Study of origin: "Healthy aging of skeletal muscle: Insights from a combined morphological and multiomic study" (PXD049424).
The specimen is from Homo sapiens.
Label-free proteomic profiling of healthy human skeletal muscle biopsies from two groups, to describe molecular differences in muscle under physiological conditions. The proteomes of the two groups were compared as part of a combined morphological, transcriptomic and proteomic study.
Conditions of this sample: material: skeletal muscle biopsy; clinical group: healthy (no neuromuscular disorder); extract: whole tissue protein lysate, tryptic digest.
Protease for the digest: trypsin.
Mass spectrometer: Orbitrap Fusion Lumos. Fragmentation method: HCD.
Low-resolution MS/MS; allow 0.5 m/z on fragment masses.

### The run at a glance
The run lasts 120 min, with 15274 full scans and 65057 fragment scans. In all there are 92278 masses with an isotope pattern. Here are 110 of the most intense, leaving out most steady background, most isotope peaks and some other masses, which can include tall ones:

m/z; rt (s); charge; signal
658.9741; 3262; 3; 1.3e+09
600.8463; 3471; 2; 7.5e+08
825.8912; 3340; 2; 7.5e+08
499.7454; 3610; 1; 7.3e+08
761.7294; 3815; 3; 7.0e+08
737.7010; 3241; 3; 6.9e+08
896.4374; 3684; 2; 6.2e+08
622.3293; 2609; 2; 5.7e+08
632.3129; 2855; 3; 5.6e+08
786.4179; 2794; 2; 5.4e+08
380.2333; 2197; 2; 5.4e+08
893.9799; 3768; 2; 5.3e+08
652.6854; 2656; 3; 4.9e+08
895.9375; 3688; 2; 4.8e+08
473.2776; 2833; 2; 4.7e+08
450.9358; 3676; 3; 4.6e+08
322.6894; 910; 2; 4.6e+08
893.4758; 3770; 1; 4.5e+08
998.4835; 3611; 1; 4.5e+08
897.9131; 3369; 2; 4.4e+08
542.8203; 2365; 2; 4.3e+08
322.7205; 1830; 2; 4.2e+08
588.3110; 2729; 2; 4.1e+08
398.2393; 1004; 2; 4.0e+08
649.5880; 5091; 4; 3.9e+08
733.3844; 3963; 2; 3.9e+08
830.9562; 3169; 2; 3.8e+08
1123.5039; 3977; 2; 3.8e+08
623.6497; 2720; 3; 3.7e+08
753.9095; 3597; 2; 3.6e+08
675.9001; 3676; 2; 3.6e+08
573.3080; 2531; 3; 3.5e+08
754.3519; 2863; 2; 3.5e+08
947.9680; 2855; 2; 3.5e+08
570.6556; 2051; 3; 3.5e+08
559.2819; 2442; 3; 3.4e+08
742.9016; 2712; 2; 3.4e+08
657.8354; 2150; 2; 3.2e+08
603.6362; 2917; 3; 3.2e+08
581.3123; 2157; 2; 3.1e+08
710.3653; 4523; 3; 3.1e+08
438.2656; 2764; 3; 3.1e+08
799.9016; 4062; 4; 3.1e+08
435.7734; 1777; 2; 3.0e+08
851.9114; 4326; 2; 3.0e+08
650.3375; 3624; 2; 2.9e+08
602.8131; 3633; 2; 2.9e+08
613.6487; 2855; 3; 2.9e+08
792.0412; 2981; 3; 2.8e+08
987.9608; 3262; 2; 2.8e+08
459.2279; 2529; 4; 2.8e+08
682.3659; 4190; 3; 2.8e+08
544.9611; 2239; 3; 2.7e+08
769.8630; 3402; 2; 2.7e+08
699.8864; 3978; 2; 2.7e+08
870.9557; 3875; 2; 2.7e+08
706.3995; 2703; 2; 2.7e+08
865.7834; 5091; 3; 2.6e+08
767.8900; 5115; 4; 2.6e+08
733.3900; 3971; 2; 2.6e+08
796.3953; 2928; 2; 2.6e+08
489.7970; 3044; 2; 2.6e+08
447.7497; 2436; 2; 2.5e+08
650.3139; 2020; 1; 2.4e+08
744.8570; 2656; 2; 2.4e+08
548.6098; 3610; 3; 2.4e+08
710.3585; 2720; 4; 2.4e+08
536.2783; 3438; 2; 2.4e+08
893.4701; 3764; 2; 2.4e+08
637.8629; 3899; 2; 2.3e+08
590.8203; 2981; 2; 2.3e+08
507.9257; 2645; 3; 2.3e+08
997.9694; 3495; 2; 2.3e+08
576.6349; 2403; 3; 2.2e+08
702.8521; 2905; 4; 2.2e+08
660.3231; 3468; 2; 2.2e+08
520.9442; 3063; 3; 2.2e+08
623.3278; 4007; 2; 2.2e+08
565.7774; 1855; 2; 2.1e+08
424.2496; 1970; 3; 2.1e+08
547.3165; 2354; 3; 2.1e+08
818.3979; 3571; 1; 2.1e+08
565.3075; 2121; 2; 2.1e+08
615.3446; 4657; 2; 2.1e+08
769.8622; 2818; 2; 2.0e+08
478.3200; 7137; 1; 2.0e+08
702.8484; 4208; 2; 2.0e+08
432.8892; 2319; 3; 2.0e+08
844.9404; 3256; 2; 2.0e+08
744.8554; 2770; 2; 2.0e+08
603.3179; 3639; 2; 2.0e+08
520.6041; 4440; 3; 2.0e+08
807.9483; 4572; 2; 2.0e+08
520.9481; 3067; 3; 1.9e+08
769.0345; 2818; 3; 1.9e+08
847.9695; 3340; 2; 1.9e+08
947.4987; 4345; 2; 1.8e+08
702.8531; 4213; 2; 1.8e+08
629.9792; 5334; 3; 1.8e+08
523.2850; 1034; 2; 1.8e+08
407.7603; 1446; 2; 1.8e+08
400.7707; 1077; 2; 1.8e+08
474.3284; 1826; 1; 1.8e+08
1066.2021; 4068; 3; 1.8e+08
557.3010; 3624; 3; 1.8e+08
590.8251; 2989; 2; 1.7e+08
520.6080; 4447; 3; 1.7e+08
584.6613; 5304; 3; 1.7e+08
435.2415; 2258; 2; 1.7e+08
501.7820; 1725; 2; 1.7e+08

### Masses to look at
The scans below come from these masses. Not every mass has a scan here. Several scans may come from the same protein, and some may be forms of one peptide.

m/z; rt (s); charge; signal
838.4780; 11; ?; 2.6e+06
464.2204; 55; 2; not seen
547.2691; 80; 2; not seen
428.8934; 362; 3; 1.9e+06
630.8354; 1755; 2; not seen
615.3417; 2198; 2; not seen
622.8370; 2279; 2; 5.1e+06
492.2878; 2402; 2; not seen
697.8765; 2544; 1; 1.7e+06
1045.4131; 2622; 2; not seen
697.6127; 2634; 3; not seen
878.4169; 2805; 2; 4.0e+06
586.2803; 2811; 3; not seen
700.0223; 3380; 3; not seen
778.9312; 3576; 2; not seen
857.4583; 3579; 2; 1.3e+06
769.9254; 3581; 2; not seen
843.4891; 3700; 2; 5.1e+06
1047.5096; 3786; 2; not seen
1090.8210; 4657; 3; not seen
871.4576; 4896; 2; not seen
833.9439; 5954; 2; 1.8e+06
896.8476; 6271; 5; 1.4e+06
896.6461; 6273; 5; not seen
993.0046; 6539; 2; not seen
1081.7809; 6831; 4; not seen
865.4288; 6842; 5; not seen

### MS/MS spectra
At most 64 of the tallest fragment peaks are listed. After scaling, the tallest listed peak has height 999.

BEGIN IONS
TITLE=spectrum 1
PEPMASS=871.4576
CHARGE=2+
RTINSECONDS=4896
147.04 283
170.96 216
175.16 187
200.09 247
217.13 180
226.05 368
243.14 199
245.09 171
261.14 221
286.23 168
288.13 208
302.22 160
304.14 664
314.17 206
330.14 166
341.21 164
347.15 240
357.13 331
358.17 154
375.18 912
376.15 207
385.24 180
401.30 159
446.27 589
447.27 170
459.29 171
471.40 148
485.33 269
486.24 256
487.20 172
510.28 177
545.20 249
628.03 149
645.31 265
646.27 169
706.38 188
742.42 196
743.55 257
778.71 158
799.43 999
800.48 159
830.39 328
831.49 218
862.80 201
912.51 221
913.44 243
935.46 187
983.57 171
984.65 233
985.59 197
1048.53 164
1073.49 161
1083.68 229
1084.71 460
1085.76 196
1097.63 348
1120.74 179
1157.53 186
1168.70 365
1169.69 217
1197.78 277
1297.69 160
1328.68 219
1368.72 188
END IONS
What each peak is:
* 147.04 = y(1)
* 459.29 = y(4)
* 742.42 = y(6)
* 799.43 = y(7)
* 912.51 = y(8)
* 983.57 = y(9)
* 1097.63 = y(10)
* 1168.70 = y(11)
* 304.14 = b(2)
* 375.18 = b(3)
* 446.27 = b(4)
* 830.39 = b(8)
* 200.09 = y(2)-H2O
* 357.13 = b(3)-H2O
* 347.15 = a(3)
* 1368.72 = a(13)
* 645.31 = b(6) or y(5)
* 376.15 = b(3) M+1
* 447.27 = b(4) M+1
* 800.48 = y(7) M+1
* 831.49 = b(8) M+1
* 1169.69 = y(11) M+1
Call: [Formyl]-QFAAQANAIGPWIQAK 0.90
From: Alpha-actinin-3 (ACTN3, Q08043)

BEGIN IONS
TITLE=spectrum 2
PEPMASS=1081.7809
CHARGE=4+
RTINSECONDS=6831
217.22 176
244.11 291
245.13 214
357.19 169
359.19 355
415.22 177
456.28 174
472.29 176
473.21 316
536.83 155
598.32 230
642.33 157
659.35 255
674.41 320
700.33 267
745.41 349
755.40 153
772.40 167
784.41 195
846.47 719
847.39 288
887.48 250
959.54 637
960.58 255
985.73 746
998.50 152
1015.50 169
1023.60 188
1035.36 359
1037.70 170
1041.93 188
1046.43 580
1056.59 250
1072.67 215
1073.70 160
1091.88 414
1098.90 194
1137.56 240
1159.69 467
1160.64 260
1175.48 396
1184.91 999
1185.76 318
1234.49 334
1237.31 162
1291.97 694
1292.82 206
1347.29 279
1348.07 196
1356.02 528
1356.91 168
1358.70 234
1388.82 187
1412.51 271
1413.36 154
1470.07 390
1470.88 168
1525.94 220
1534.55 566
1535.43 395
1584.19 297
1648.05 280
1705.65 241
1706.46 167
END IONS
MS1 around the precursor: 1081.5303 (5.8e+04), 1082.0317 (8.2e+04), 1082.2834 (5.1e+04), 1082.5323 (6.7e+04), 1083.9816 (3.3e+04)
What each peak is:
* 674.41 = y(5)
* 745.41 = y(6)
* 846.47 = y(7)
* 959.54 = y(8)
* 1072.67 = y(9)
* 536.83 = y(9)++
* 1159.69 = y(10)
* 1388.82 = y(12)
* 985.73 = y(17)++
* 1035.36 = y(18)++
* 1091.88 = y(19)++
* 1184.91 = y(20)++
* 1234.49 = y(21)++
* 1291.97 = y(22)++
* 1356.02 = y(23)++
* 1412.51 = y(24)++
* 1470.07 = y(25)++
* 1534.55 = y(26)++
* 1023.60 = y(26)+++
* 1584.19 = y(27)++
* 1056.59 = y(27)+++
* 1648.05 = y(29)++
* 1098.90 = y(29)+++
* 1705.65 = y(30)++
* 1137.56 = y(30)+++
* 598.32 = b(6)-NH3
* 784.41 = b(7)-NH3
* 1237.31 = b(22)-H2O++ or y(32)+++
* 847.39 = y(7) M+1
* 960.58 = y(8) M+1
* 1073.70 = y(9) M+1
* 1160.64 = y(10) M+1
Call: AAPFNNWLDGAVEDLQDVWLVHSVEETQSLLTAHDQFK via the M+1 peak 0.40; or AAPFNNWLDGAVEDLQDVWLVHSVEETQ[Deamidated]SLLTAHDQFK 0.25; or AAPFNNWLDGAVEDLQ[Deamidated]DVWLVHSVEETQSLLTAHDQFK 0.05
From: Alpha-actinin-3 (ACTN3, Q08043), if the peptide is right

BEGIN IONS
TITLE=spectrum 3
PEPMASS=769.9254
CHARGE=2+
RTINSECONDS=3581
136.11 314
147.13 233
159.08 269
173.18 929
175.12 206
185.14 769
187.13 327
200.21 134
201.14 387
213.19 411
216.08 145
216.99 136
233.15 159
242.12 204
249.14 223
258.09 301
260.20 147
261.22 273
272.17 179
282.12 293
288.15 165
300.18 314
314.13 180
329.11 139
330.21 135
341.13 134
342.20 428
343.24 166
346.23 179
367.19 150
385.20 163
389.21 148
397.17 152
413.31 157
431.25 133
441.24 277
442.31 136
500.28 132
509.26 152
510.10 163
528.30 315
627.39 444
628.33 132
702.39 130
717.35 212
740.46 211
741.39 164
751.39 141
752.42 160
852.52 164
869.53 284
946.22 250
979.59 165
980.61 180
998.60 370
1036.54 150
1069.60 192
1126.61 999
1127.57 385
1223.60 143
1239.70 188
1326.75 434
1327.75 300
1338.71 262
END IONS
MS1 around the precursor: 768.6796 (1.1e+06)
What each peak is:
* 147.13 = y(1)
* 260.20 = y(2)
* 431.25 = y(4)
* 528.30 = y(5)
* 627.39 = y(6)
* 740.46 = y(7)
* 869.53 = y(8)
* 998.60 = y(9)
* 1069.60 = y(10)
* 1126.61 = y(11)
* 1239.70 = y(12)
* 1326.75 = y(13)
* 213.19 = b(2)
* 300.18 = b(3)
* 413.31 = b(4)
* 242.12 = y(2)-H2O
* 852.52 = y(8)-NH3
* 282.12 = b(3)-H2O
* 185.14 = a(2)
* 272.17 = a(3)
* 628.33 = y(6) M+1
* 1127.57 = y(11) M+1
* 1327.75 = y(13) M+1
Call: LVSIGAEEIVD[Dehydrated]GNLK 0.90
From: Alpha-actinin-3 (ACTN3, Q08043)

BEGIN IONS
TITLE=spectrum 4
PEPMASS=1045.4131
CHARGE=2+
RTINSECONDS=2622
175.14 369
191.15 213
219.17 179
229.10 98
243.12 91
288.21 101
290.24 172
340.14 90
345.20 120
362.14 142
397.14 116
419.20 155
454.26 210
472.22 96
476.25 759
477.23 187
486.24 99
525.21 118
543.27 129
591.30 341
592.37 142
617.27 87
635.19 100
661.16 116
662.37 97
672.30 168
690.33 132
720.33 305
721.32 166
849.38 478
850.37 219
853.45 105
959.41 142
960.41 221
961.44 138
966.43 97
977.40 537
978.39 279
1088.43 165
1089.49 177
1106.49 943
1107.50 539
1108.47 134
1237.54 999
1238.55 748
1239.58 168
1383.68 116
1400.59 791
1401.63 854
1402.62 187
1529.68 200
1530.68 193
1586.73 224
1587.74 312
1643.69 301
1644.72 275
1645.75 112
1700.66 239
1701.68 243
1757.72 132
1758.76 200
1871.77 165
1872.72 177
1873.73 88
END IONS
What each peak is:
* 175.14 = y(1)
* 290.24 = y(2)
* 476.25 = y(3)
* 591.30 = y(4)
* 720.33 = y(5)
* 849.38 = y(6)
* 977.40 = y(7)
* 1106.49 = y(8)
* 1237.54 = y(9)
* 1400.59 = y(10)
* 1529.68 = y(11)
* 1586.73 = y(12)
* 1643.69 = y(13)
* 1700.66 = y(14)
* 1757.72 = y(15)
* 1871.77 = y(17)
* 219.17 = b(2)
* 690.33 = b(9)
* 853.45 = b(10)
* 959.41 = y(7)-H2O
* 960.41 = y(7)-NH3
* 1088.43 = y(8)-H2O
* 1089.49 = y(8)-NH3
* 486.24 = b(7)-H2O
* 543.27 = b(8)-H2O
* 672.30 = b(9)-H2O
* 966.43 = b(11)-H2O
* 191.15 = a(2)
* 362.14 = a(5)
* 419.20 = a(6)
* 477.23 = y(3) M+1
* 592.37 = y(4) M+1
* 721.32 = y(5) M+1
* 850.37 = y(6) M+1
* 961.44 = y(7)-NH3 M+1
* 978.39 = y(7) M+1
* 1107.50 = y(8) M+1
* 1238.55 = y(9) M+1
* 1401.63 = y(10) M+1
* 1530.68 = y(11) M+1
* 1644.72 = y(13) M+1
* 1701.68 = y(14) M+1
* 1872.72 = y(17) M+1
Call: FAGGGGGGEYMEQEEDWDR 0.99
From: Alpha-actinin-3 (ACTN3, Q08043)

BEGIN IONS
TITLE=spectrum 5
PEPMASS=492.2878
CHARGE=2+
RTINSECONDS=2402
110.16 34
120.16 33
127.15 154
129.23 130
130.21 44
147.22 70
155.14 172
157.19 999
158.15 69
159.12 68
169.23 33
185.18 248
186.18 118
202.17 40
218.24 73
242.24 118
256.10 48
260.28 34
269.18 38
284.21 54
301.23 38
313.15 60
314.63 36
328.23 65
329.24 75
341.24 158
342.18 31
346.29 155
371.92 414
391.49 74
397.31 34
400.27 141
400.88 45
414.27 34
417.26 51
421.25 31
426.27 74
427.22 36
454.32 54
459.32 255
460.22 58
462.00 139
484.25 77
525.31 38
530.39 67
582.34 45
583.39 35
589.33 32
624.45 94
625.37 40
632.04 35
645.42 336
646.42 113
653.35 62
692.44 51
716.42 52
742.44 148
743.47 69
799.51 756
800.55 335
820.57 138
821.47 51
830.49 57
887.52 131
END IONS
Against scan 1, this peptide measures about 758.34 Da lighter. Recurring here: that scan's y(1), y(4), y(6) and y(7).
What each peak is:
* 147.22 = y(1)
* 218.24 = y(2)
* 346.29 = y(3)
* 459.32 = y(4)
* 645.42 = y(5)
* 742.44 = y(6)
* 371.92 = y(6)++
* 799.51 = y(7)
* 400.27 = y(7)++
* 185.18 = b(2)
* 242.24 = b(3)
* 525.31 = b(5)
* 129.23 = y(1)-H2O
* 328.23 = y(3)-H2O
* 329.24 = y(3)-NH3
* 820.57 = b(8)-NH3
* 157.19 = a(2)
* 460.22 = y(4) M+1
* 646.42 = y(5) M+1
* 743.47 = y(6) M+1
* 800.55 = y(7) M+1
* 821.47 = b(8)-NH3 M+1
Call: AIGPWIQAK 0.99
From: Alpha-actinin-3 (ACTN3, Q08043)

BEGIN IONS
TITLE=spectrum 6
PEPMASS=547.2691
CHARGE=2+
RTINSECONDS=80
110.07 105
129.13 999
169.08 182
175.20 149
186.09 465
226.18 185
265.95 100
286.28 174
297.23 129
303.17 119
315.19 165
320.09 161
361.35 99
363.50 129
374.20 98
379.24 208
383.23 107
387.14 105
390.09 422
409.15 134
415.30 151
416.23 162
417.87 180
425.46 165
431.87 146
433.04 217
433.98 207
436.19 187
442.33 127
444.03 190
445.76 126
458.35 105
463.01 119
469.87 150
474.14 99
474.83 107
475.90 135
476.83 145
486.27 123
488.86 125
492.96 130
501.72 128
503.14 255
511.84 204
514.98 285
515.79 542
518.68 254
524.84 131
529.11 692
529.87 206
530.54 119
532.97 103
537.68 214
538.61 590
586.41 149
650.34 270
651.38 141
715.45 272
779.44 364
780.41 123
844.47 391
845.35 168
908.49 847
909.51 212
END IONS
What each peak is:
* 175.20 = y(1)
* 303.17 = y(2)
* 390.09 = y(3)
* 503.14 = y(4)
* 650.34 = y(5)
* 779.44 = y(6)
* 908.49 = y(7)
* 186.09 = b(2)
* 315.19 = b(3)
* 444.03 = b(4)
* 486.27 = y(4)-NH3
* 169.08 = b(2)-NH3
* 297.23 = b(3)-H2O
* 538.61 = precursor-H2O++
* 651.38 = y(5) M+1
* 780.41 = y(6) M+1
* 909.51 = y(7) M+1
Call: GKEEM[Oxidation]LSQR 0.99
From: Alpha-actinin-3 (ACTN3, Q08043)

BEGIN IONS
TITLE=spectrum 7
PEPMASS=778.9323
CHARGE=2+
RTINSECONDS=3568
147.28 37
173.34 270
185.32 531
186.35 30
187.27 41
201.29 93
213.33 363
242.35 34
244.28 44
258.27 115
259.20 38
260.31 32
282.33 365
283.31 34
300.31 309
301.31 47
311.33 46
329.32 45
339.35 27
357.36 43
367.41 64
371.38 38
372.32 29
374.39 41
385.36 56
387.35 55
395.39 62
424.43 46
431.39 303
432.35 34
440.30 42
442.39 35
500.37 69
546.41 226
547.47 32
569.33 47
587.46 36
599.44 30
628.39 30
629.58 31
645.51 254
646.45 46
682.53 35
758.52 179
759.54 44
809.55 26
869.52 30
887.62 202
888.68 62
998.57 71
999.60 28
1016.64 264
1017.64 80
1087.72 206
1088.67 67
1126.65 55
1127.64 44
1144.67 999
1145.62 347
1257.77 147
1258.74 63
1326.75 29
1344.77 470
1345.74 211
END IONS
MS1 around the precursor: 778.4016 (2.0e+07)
Against scan 3, the neutral mass is about 18.01 Da heavier. The peaks in common include scan 3's b(2), b(3), y(1), y(2) and y(4). Moved by the same mass: scan 3's y(5) to 546.41, y(6) to 645.51, y(7) to 758.52, y(8) to 887.62, y(9) to 1016.64.
What each peak is:
* 147.28 = y(1)
* 260.31 = y(2)
* 374.39 = y(3)
* 431.39 = y(4)
* 546.41 = y(5)
* 645.51 = y(6)
* 758.52 = y(7)
* 887.62 = y(8)
* 1016.64 = y(9)
* 1087.72 = y(10)
* 1144.67 = y(11)
* 1257.77 = y(12)
* 629.58 = y(12)++
* 1344.77 = y(13)
* 213.33 = b(2)
* 300.31 = b(3)
* 242.35 = y(2)-H2O
* 357.36 = y(3)-NH3
* 628.39 = y(6)-NH3
* 869.52 = y(8)-H2O
* 998.57 = y(9)-H2O
* 1326.75 = y(13)-H2O
* 282.33 = b(3)-H2O
* 395.39 = b(4)-H2O
* 185.32 = a(2)
* 385.36 = a(4)
* 442.39 = a(5)
* 432.35 = y(4) M+1
* 547.47 = y(5) M+1
* 646.45 = y(6) M+1
* 759.54 = y(7) M+1
* 888.68 = y(8) M+1
* 1017.64 = y(9) M+1
* 1088.67 = y(10) M+1
* 1145.62 = y(11) M+1
* 1258.74 = y(12) M+1
* 1345.74 = y(13) M+1
Call: LVSIGAEEIVDGNLK 0.99
From: Alpha-actinin-3 (ACTN3, Q08043)

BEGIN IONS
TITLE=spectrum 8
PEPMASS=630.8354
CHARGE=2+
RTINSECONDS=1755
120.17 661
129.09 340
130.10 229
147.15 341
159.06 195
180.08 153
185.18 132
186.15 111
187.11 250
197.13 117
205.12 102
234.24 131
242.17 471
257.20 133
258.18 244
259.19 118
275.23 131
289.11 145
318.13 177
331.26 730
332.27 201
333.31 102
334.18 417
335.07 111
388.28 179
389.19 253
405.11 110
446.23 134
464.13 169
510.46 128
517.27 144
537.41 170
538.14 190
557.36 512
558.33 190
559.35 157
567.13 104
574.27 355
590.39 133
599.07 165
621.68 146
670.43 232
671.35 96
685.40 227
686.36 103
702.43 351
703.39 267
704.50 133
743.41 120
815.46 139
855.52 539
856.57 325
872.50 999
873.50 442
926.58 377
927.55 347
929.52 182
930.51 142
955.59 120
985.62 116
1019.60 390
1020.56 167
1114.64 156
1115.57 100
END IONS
What each peak is:
* 147.15 = y(1)
* 275.23 = y(2)
* 388.28 = y(3)
* 517.27 = y(4)
* 574.27 = y(5)
* 702.43 = y(6)
* 815.46 = y(7)
* 872.50 = y(8)
* 1019.60 = y(9)
* 510.46 = y(9)++
* 129.09 = b(2)
* 242.17 = b(3)
* 389.19 = b(4)
* 446.23 = b(5)
* 257.20 = y(2)-H2O
* 258.18 = y(2)-NH3
* 557.36 = y(5)-NH3
* 685.40 = y(6)-NH3
* 670.43 = b(7)-NH3
* 855.52 = y(8)-NH3 or b(9)-H2O
* 1114.64 = b(11) or y(10)-H2O
* 558.33 = y(5)-NH3 M+1
* 671.35 = b(7)-NH3 M+1
* 686.36 = y(6)-NH3 M+1
* 1020.56 = y(9) M+1
Call: GAIM[Oxidation]GIQGEIQK 0.99
From: Alpha-actinin-3 (ACTN3, Q08043)

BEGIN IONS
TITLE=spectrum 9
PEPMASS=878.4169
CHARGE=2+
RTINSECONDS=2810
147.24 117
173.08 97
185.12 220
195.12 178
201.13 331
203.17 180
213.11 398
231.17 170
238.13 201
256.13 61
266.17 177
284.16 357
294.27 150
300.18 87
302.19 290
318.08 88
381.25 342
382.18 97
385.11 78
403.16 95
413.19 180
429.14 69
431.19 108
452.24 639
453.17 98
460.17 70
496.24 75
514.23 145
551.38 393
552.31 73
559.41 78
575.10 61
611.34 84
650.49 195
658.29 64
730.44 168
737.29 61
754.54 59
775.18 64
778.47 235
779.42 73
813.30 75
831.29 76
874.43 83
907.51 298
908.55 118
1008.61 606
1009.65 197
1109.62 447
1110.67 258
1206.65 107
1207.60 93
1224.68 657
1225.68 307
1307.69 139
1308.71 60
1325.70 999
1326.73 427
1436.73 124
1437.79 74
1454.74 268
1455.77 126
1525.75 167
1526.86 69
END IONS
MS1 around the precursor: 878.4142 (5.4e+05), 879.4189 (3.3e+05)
What each peak is:
* 147.24 = y(1)
* 294.27 = y(2)
* 381.25 = y(3)
* 452.24 = y(4)
* 551.38 = y(5)
* 650.49 = y(6)
* 778.47 = y(7)
* 907.51 = y(8)
* 1008.61 = y(9)
* 1109.62 = y(10)
* 1224.68 = y(11)
* 1325.70 = y(12)
* 1454.74 = y(13)
* 1525.75 = y(14)
* 231.17 = b(2)
* 302.19 = b(3)
* 431.19 = b(4)
* 1206.65 = y(11)-H2O
* 1307.69 = y(12)-H2O
* 1436.73 = y(13)-H2O
* 754.54 = y(14)-H2O++
* 213.11 = b(2)-H2O
* 284.16 = b(3)-H2O
* 413.19 = b(4)-H2O
* 514.23 = b(5)-H2O
* 730.44 = b(7)-H2O
* 831.29 = b(8)-H2O
* 203.17 = a(2)
* 403.16 = a(4)
* 382.18 = y(3) M+1
* 453.17 = y(4) M+1
* 552.31 = y(5) M+1
* 779.42 = y(7) M+1
* 908.55 = y(8) M+1
* 1009.65 = y(9) M+1
* 1110.67 = y(10) M+1
* 1225.68 = y(11) M+1
* 1326.73 = y(12) M+1
* 1455.77 = y(13) M+1
* 1526.86 = y(14) M+1
Call: ETAETDTTEQVVASFK 0.99
From: Alpha-actinin-3 (ACTN3, Q08043)

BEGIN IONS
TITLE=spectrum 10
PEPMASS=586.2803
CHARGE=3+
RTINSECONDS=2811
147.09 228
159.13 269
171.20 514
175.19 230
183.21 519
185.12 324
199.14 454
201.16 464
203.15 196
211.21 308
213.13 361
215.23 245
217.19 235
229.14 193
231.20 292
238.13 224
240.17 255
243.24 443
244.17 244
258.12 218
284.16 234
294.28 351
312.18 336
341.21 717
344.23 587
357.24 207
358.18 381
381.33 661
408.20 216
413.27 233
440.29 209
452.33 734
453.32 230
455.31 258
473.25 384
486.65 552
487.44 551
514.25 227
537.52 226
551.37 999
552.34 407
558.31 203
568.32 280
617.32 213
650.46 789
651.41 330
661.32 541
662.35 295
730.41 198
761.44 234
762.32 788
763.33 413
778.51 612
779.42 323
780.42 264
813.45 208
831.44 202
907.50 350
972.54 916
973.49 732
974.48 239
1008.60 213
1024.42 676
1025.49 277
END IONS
What each peak is:
* 147.09 = y(1)
* 294.28 = y(2)
* 381.33 = y(3)
* 452.33 = y(4)
* 551.37 = y(5)
* 650.46 = y(6)
* 778.51 = y(7)
* 907.50 = y(8)
* 1008.60 = y(9)
* 231.20 = b(2)
* 761.44 = y(7)-NH3
* 213.13 = b(2)-H2O
* 284.16 = b(3)-H2O
* 413.27 = b(4)-H2O
* 514.25 = b(5)-H2O
* 730.41 = b(7)-H2O
* 831.44 = b(8)-H2O
* 203.15 = a(2)
* 453.32 = y(4) M+1
* 552.34 = y(5) M+1
* 651.41 = y(6) M+1
* 779.42 = y(7) M+1
Call: ETAETDTTEQVVASFK via the M+1 peak 0.99
From: Alpha-actinin-3 (ACTN3, Q08043)

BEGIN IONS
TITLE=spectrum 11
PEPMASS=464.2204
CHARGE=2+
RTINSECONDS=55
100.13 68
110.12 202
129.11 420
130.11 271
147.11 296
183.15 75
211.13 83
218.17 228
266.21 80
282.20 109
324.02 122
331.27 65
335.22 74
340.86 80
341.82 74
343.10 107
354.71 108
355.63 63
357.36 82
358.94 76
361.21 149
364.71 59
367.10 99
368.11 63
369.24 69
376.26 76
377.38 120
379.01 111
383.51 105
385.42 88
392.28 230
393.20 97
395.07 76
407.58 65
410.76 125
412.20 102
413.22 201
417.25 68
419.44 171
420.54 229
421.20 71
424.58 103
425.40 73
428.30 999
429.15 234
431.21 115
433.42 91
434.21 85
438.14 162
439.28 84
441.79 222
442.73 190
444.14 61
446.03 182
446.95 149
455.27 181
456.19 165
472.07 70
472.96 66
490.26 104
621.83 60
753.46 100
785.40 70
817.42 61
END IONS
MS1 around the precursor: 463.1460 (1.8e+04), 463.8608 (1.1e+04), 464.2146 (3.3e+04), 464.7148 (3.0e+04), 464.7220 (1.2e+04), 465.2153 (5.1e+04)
What each peak is: none made
Call: unidentified

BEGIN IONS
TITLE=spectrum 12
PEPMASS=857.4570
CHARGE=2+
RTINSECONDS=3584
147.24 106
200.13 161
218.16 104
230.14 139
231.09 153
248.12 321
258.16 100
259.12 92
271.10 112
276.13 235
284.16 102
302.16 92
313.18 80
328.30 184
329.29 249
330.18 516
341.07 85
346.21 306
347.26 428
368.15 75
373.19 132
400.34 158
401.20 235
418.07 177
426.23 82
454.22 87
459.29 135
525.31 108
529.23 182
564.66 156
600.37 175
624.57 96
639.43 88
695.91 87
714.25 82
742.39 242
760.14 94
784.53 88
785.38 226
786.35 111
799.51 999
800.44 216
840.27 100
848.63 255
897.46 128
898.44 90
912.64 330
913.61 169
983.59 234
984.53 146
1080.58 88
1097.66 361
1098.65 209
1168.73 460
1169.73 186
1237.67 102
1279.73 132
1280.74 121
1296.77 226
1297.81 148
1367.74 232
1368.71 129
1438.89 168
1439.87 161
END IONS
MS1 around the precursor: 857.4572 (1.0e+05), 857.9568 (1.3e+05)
Relative to scan 1, this peptide measures about 28.00 Da lighter. Recurring here: scan 1's y(1), y(4), y(6), y(7), y(8), y(9), y(10) and y(11). Shifted by that mass: scan 1's b(2) to 276.13, b(3) to 347.26.
What each peak is:
* 147.24 = y(1)
* 218.16 = y(2)
* 346.21 = y(3)
* 459.29 = y(4)
* 742.39 = y(6)
* 799.51 = y(7)
* 912.64 = y(8)
* 983.59 = y(9)
* 1097.66 = y(10)
* 1168.73 = y(11)
* 1296.77 = y(12)
* 1367.74 = y(13)
* 1438.89 = y(14)
* 276.13 = b(2)
* 347.26 = b(3)
* 200.13 = y(2)-H2O
* 328.30 = y(3)-H2O
* 1080.58 = y(10)-NH3
* 1279.73 = y(12)-NH3
* 258.16 = b(2)-H2O
* 330.18 = b(3)-NH3
* 401.20 = b(4)-NH3
* 529.23 = b(5)-NH3
* 600.37 = b(6)-NH3
* 785.38 = b(8)-NH3
* 897.46 = b(9)-H2O
* 1237.67 = b(12)-H2O
* 248.12 = a(2)
* 329.29 = b(3)-H2O or y(3)-NH3
* 848.63 = precursor-H2O++
* 786.35 = b(8)-NH3 M+1
* 800.44 = y(7) M+1
* 913.61 = y(8) M+1
* 984.53 = y(9) M+1
* 1098.65 = y(10) M+1
* 1169.73 = y(11) M+1
* 1280.74 = y(12)-NH3 M+1
* 1297.81 = y(12) M+1
* 1439.87 = y(14) M+1
Call: QFAAQANAIGPWIQAK 0.99
From: Alpha-actinin-3 (ACTN3, Q08043)

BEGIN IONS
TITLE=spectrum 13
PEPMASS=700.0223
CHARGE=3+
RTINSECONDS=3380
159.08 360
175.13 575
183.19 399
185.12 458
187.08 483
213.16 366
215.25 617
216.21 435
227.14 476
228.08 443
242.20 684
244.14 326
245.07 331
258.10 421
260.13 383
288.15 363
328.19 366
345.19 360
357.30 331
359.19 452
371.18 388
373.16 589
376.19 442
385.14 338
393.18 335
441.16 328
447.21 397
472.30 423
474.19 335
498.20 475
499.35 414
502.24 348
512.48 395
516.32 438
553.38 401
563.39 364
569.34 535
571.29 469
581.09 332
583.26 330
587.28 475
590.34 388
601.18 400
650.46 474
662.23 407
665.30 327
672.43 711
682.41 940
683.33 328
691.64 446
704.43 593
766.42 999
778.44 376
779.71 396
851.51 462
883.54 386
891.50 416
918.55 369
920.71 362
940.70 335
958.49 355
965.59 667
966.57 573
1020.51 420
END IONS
What each peak is:
* 376.19 = y(3)
* 590.34 = y(5)
* 704.43 = y(6)
* 851.51 = y(7)
* 965.59 = y(8)
* 242.20 = b(2)
* 371.18 = b(3)
* 778.44 = b(6)
* 891.50 = b(7)
* 1020.51 = b(8)
Call: IQEKC[Trioxidation]QLEINFNTLQTK 0.85
From: Alpha-actinin-3 (ACTN3, Q08043)

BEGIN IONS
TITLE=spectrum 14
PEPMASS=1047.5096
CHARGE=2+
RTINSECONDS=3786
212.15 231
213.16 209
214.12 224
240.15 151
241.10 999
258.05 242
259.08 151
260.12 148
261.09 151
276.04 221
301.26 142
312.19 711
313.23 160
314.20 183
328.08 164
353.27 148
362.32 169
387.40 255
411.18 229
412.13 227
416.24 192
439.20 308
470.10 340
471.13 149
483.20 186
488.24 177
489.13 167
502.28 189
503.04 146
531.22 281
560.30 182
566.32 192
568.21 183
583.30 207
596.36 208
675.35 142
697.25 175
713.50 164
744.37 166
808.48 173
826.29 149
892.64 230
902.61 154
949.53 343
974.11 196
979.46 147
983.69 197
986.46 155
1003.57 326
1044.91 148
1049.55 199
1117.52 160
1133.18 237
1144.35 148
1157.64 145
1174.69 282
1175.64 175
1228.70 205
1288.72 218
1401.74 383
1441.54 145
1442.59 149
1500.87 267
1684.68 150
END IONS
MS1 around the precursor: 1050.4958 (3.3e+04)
What each peak is:
* 276.04 = y(2)
* 439.20 = y(3)
* 568.21 = y(4)
* 697.25 = y(5)
* 1441.54 = y(11)
* 241.10 = b(2)
* 312.19 = b(3)
* 411.18 = b(4)
* 258.05 = y(2)-H2O
* 1442.59 = y(11) M+1
Call: [Formyl]-VLAVNQENEKLMEEYEK 0.90
From: Alpha-actinin-3 (ACTN3, Q08043)

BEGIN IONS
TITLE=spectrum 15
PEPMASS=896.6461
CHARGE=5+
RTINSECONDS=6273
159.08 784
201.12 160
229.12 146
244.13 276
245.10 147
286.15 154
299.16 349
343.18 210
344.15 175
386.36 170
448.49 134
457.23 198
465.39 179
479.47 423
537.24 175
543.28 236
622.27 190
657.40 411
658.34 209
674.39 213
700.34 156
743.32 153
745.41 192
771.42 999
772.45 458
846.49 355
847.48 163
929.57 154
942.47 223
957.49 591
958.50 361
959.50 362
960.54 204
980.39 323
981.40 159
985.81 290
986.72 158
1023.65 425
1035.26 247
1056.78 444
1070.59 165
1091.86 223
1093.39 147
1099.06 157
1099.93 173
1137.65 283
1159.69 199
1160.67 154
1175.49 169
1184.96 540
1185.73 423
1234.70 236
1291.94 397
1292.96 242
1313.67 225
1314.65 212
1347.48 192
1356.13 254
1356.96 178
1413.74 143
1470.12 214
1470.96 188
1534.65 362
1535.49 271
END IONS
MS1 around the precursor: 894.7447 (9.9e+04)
What each peak is:
* 537.24 = y(4)
* 674.39 = y(5)
* 745.41 = y(6)
* 846.49 = y(7)
* 959.50 = y(8)
* 1159.69 = y(10)
* 1035.26 = y(18)++
* 1091.86 = y(19)++
* 1184.96 = y(20)++
* 1291.94 = y(22)++
* 1470.12 = y(25)++
* 980.39 = y(25)+++
* 1534.65 = y(26)++
* 1099.06 = y(29)+++
* 299.16 = b(3)
* 543.28 = b(5)
* 657.40 = b(6)
* 771.42 = b(7)
* 386.36 = b(7)++
* 957.49 = b(8)
* 479.47 = b(8)++
* 1070.59 = b(9)
* 1313.67 = b(12)
* 1056.78 = b(19)++
* 942.47 = y(8)-NH3
* 1356.13 = y(23)++ or y(35)-H2O+++
* 159.08 = immonium W
* 658.34 = b(6) M+1
* 772.45 = b(7) M+1
* 847.48 = y(7) M+1
* 958.50 = b(8) M+1
* 960.54 = y(8) M+1
* 1160.67 = y(10) M+1
* 1314.65 = b(12) M+1
Call: RAAPFNNWLDGAVEDLQDVWLVHSVEETQSLLTAHDQFK 0.99
From: Alpha-actinin-3 (ACTN3, Q08043)

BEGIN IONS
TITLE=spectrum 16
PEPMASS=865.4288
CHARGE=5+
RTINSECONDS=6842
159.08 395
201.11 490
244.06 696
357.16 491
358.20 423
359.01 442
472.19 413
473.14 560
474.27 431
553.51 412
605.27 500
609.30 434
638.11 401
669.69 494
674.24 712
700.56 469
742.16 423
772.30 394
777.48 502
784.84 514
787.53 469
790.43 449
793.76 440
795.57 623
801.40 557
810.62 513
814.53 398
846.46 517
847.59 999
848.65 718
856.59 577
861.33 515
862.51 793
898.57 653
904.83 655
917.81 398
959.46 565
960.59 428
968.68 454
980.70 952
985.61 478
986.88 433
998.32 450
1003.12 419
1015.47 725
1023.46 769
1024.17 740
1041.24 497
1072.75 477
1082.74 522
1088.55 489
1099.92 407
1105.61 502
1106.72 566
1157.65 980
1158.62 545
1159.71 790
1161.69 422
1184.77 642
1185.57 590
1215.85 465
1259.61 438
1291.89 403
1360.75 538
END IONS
Compared with scan 15, this peptide measures about 156.09 Da lighter. Shared peaks include scan 15's y(5), y(7), y(8), y(10), y(20)++ and y(22)++. Shifted by that mass: that scan's b(8) to 801.40 (b(7) here), b(12) to 1157.65 (b(11) here).
What each peak is:
* 674.24 = y(5)
* 846.46 = y(7)
* 959.46 = y(8)
* 1072.75 = y(9)
* 1159.71 = y(10)
* 1184.77 = y(20)++
* 790.43 = y(20)+++
* 1291.89 = y(22)++
* 1023.46 = y(26)+++
* 801.40 = b(7)
* 1157.65 = b(11)
* 159.08 = immonium W
* 960.59 = y(8) M+1
* 1158.62 = b(11) M+1
Call: AAPFNNWLDGAVEDLQDVWLVHSVEETQSLLTAHDQFK 0.90
From: Alpha-actinin-3 (ACTN3, Q08043)

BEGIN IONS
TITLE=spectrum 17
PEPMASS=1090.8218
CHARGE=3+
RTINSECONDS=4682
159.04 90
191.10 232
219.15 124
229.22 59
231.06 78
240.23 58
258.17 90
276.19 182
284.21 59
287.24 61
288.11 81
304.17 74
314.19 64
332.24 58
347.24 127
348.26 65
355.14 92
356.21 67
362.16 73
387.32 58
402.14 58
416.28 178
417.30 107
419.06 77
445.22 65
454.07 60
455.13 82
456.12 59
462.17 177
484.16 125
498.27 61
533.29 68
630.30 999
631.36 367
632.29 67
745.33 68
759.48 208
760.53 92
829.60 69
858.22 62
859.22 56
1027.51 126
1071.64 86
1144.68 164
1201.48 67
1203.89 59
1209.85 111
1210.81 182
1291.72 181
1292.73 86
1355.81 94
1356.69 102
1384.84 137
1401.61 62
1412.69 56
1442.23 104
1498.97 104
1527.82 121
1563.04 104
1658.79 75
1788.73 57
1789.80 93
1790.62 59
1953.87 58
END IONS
What each peak is:
* 462.17 = y(3)
* 533.29 = y(4)
* 630.30 = y(5)
* 745.33 = y(6)
* 1355.81 = y(11)
* 1209.85 = y(19)++
* 1412.69 = y(23)++
* 219.15 = b(2)
* 1563.04 = b(28)++
* 445.22 = y(3)-NH3
* 1027.51 = b(19)-H2O++
* 191.10 = a(2)
* 362.16 = a(5)
* 258.17 = b(3)-H2O or y(2)-H2O
* 276.19 = y(2) or b(3)
* 159.04 = immonium W
* 631.36 = y(5) M+1
Call: FAGGGGGGEYMEQEEDWDRDLLLDPAWEK 0.90
From: Alpha-actinin-3 (ACTN3, Q08043)

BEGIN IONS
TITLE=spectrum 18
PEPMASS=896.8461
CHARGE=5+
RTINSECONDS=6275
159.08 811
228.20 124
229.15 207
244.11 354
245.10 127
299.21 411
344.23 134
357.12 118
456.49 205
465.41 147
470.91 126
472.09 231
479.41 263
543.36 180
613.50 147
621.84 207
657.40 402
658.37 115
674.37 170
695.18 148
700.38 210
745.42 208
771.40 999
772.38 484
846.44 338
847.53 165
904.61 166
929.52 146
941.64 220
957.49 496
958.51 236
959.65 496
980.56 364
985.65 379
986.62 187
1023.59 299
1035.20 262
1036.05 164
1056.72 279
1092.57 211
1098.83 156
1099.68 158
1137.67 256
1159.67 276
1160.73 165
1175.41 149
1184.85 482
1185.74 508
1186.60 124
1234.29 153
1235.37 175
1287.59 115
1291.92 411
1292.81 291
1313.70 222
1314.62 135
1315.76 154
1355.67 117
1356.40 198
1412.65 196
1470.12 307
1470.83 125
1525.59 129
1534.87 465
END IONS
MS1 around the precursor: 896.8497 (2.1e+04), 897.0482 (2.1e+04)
What each peak is:
* 674.37 = y(5)
* 745.42 = y(6)
* 846.44 = y(7)
* 959.65 = y(8)
* 1159.67 = y(10)
* 1287.59 = y(11)
* 695.18 = y(12)++
* 985.65 = y(17)++
* 1035.20 = y(18)++
* 1184.85 = y(20)++
* 1234.29 = y(21)++
* 1291.92 = y(22)++
* 1355.67 = y(23)++
* 1470.12 = y(25)++
* 980.56 = y(25)+++
* 1023.59 = y(26)+++
* 228.20 = b(2)
* 299.21 = b(3)
* 543.36 = b(5)
* 657.40 = b(6)
* 771.40 = b(7)
* 957.49 = b(8)
* 479.41 = b(8)++
* 1185.74 = b(10)
* 621.84 = b(11)++
* 1313.70 = b(12)
* 1056.72 = b(19)++
* 929.52 = a(8)
* 1412.65 = b(13) or y(24)++
* 159.08 = immonium W
* 658.37 = b(6) M+1
* 772.38 = b(7) M+1
* 847.53 = y(7) M+1
* 958.51 = b(8) M+1
* 1160.73 = y(10) M+1
* 1186.60 = b(10) M+1
* 1314.62 = b(12) M+1
Call: RAAPFNNWLDGAVEDLQDVWLVHSVEETQSLLTAHDQFK via the M+1 peak 0.85
From: Alpha-actinin-3 (ACTN3, Q08043)

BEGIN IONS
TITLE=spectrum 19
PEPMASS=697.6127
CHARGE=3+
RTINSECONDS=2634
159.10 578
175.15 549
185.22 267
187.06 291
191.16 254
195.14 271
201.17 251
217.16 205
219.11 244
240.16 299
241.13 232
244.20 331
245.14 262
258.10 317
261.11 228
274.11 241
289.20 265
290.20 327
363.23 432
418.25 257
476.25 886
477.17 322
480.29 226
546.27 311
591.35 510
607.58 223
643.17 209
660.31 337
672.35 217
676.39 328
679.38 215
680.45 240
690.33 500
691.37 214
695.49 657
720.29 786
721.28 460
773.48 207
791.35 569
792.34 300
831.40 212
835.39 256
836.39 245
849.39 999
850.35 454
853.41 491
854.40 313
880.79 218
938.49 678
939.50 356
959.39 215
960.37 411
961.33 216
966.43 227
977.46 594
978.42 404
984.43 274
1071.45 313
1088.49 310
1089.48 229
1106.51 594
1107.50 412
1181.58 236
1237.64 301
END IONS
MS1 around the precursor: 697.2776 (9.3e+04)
What each peak is:
* 175.15 = y(1)
* 290.20 = y(2)
* 476.25 = y(3)
* 591.35 = y(4)
* 720.29 = y(5)
* 849.39 = y(6)
* 977.46 = y(7)
* 1106.51 = y(8)
* 1237.64 = y(9)
* 219.11 = b(2)
* 690.33 = b(9)
* 853.41 = b(10)
* 984.43 = b(11)
* 831.40 = y(6)-H2O
* 959.39 = y(7)-H2O
* 201.17 = b(2)-H2O
* 672.35 = b(9)-H2O
* 835.39 = b(10)-H2O
* 418.25 = b(10)-H2O++
* 966.43 = b(11)-H2O
* 191.16 = a(2)
* 159.10 = immonium W
* 477.17 = y(3) M+1
* 691.37 = b(9) M+1
* 721.28 = y(5) M+1
* 850.35 = y(6) M+1
* 854.40 = b(10) M+1
* 978.42 = y(7) M+1
* 1107.50 = y(8) M+1
Call: FAGGGGGGEYMEQEEDWDR via the M+1 peak 0.99
From: Alpha-actinin-3 (ACTN3, Q08043)

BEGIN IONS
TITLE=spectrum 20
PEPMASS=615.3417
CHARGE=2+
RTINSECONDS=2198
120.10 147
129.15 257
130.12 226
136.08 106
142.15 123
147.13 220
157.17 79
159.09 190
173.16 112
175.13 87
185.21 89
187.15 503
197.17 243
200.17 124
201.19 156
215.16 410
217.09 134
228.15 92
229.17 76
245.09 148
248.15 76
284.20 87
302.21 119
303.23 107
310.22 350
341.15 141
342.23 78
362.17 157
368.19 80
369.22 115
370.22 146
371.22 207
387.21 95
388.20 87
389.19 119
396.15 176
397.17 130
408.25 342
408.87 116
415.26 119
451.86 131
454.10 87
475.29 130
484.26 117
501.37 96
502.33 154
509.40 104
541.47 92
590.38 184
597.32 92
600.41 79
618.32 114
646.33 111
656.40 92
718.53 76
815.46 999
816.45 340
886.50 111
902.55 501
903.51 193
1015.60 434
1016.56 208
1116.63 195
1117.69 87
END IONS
What each peak is:
* 147.13 = y(1)
* 248.15 = y(2)
* 362.17 = y(3)
* 475.29 = y(4)
* 590.38 = y(5)
* 718.53 = y(6)
* 815.46 = y(7)
* 408.25 = y(7)++
* 902.55 = y(8)
* 451.86 = y(8)++
* 1015.60 = y(9)
* 1116.63 = y(10)
* 215.16 = b(2)
* 415.26 = b(4)
* 129.15 = y(1)-H2O
* 197.17 = b(2)-H2O
* 310.22 = b(3)-H2O
* 187.15 = a(2)
* 387.21 = a(4)
* 816.45 = y(7) M+1
* 903.51 = y(8) M+1
* 1016.56 = y(9) M+1
* 1117.69 = y(10) M+1
Call: ITLSPQDINTK 0.99
From: Alpha-actinin-3 (ACTN3, Q08043)

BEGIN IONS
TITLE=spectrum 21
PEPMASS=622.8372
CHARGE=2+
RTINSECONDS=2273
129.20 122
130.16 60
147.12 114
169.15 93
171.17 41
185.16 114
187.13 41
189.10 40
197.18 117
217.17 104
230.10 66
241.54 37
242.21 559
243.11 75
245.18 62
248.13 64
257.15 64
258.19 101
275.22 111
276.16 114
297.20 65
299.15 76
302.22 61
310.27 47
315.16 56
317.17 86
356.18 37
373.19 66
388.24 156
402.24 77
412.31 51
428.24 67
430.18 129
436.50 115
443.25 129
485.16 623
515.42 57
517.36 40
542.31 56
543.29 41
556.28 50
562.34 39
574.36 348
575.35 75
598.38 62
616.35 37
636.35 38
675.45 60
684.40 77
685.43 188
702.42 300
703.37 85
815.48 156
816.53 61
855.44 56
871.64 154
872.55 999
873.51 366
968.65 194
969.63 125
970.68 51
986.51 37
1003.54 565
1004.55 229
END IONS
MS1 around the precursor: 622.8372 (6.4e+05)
Relative to scan 8, this peptide measures about 16.00 Da lighter. The peaks in common include scan 8's y(1), y(2), y(3), y(4), y(5), y(6), y(7) and y(8). Moved by the same mass: that scan's b(4) to 373.19, b(5) to 430.18, y(9) to 1003.54.
What each peak is:
* 147.12 = y(1)
* 275.22 = y(2)
* 388.24 = y(3)
* 517.36 = y(4)
* 574.36 = y(5)
* 702.42 = y(6)
* 815.48 = y(7)
* 872.55 = y(8)
* 1003.54 = y(9)
* 129.20 = b(2)
* 242.21 = b(3)
* 373.19 = b(4)
* 430.18 = b(5)
* 543.29 = b(6)
* 257.15 = y(2)-H2O
* 258.19 = y(2)-NH3
* 556.28 = y(5)-H2O
* 684.40 = y(6)-H2O
* 685.43 = y(6)-NH3
* 855.44 = y(8)-NH3
* 986.51 = y(9)-NH3
* 412.31 = b(5)-H2O
* 402.24 = a(5)
* 515.42 = a(6)
* 575.35 = y(5) M+1
* 703.37 = y(6) M+1
* 816.53 = y(7) M+1
* 873.51 = y(8) M+1
* 1004.55 = y(9) M+1
Call: GAIMGIQGEIQK 0.99
From: Alpha-actinin-3 (ACTN3, Q08043)

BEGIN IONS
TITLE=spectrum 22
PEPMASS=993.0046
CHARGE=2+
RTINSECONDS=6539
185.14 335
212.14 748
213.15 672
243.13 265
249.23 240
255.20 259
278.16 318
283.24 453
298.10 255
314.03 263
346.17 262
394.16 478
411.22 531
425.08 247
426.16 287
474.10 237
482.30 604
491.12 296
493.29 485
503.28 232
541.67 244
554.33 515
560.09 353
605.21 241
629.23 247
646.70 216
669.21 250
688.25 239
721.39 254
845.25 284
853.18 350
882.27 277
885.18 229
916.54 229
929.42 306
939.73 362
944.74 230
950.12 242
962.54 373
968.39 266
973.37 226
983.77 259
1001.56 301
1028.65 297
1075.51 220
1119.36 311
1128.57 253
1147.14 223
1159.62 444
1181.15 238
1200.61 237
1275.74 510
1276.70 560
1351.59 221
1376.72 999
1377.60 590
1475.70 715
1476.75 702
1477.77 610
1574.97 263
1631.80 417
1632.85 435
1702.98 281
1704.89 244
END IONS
What each peak is:
* 554.33 = y(4)
* 669.21 = y(5)
* 929.42 = y(7)
* 1128.57 = y(9)
* 1275.74 = y(10)
* 1376.72 = y(11)
* 1475.70 = y(12)
* 1574.97 = y(13)
* 1631.80 = y(14)
* 1702.98 = y(15)
* 944.74 = y(17)++
* 212.14 = b(2)
* 283.24 = b(3)
* 411.22 = b(5)
* 394.16 = b(5)-NH3
* 493.29 = b(6)-NH3
* 255.20 = a(3)
* 482.30 = a(6)
* 1377.60 = y(11) M+1
* 1476.75 = y(12) M+1
* 1632.85 = y(14) M+1
Call: PNAAGVVTFQAFIDFMTR 0.99
From: Alpha-actinin-3 (ACTN3, Q08043)

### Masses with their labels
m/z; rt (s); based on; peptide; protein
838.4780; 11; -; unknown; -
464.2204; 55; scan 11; unknown; -
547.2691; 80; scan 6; GKEEM[Oxidation]LSQR; ACTN3
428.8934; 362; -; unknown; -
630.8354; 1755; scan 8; GAIM[Oxidation]GIQGEIQK; ACTN3
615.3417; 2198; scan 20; ITLSPQDINTK; ACTN3
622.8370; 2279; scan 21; GAIMGIQGEIQK; ACTN3
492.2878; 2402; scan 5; AIGPWIQAK; ACTN3
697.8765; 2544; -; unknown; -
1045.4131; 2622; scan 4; FAGGGGGGEYMEQEEDWDR; ACTN3
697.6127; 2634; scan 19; FAGGGGGGEYMEQEEDWDR via the M+1 peak; ACTN3
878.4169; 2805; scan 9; ETAETDTTEQVVASFK; ACTN3
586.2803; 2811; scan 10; ETAETDTTEQVVASFK via the M+1 peak; ACTN3
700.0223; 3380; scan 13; IQEKC[Trioxidation]QLEINFNTLQTK; ACTN3
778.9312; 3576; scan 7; LVSIGAEEIVDGNLK; ACTN3
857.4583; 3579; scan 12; QFAAQANAIGPWIQAK; ACTN3
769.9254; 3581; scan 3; LVSIGAEEIVD[Dehydrated]GNLK; ACTN3
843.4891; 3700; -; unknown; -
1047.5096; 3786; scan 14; [Formyl]-VLAVNQENEKLMEEYEK; ACTN3
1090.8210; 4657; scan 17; FAGGGGGGEYMEQEEDWDRDLLLDPAWEK; ACTN3
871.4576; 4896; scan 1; [Formyl]-QFAAQANAIGPWIQAK; ACTN3
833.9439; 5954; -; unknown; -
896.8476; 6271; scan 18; RAAPFNNWLDGAVEDLQDVWLVHSVEETQSLLTAHDQFK via the M+1 peak; ACTN3
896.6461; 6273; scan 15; RAAPFNNWLDGAVEDLQDVWLVHSVEETQSLLTAHDQFK; ACTN3
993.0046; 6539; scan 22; PNAAGVVTFQAFIDFMTR; ACTN3
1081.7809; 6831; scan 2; AAPFNNWLDGAVEDLQDVWLVHSVEETQSLLTAHDQFK via the M+1 peak (only a guess); ACTN3, if the peptide is right
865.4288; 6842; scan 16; AAPFNNWLDGAVEDLQDVWLVHSVEETQSLLTAHDQFK; ACTN3

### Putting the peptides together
- Scans 1, 3, 4, 5, 6, 7, 8, 9, 10, 12, 13, 14, 15, 16, 17, 18, 19, 20, 21 and 22: 14 peptides of Alpha-actinin-3 (ACTN3, Q08043). These scans cover residues 17-45, 121-135, 279-295, 342-358, 426-434, 531-569, 580-591, 607-617, 648-663 and 810-843 of its 901 residues. Scan 2 may belong here too.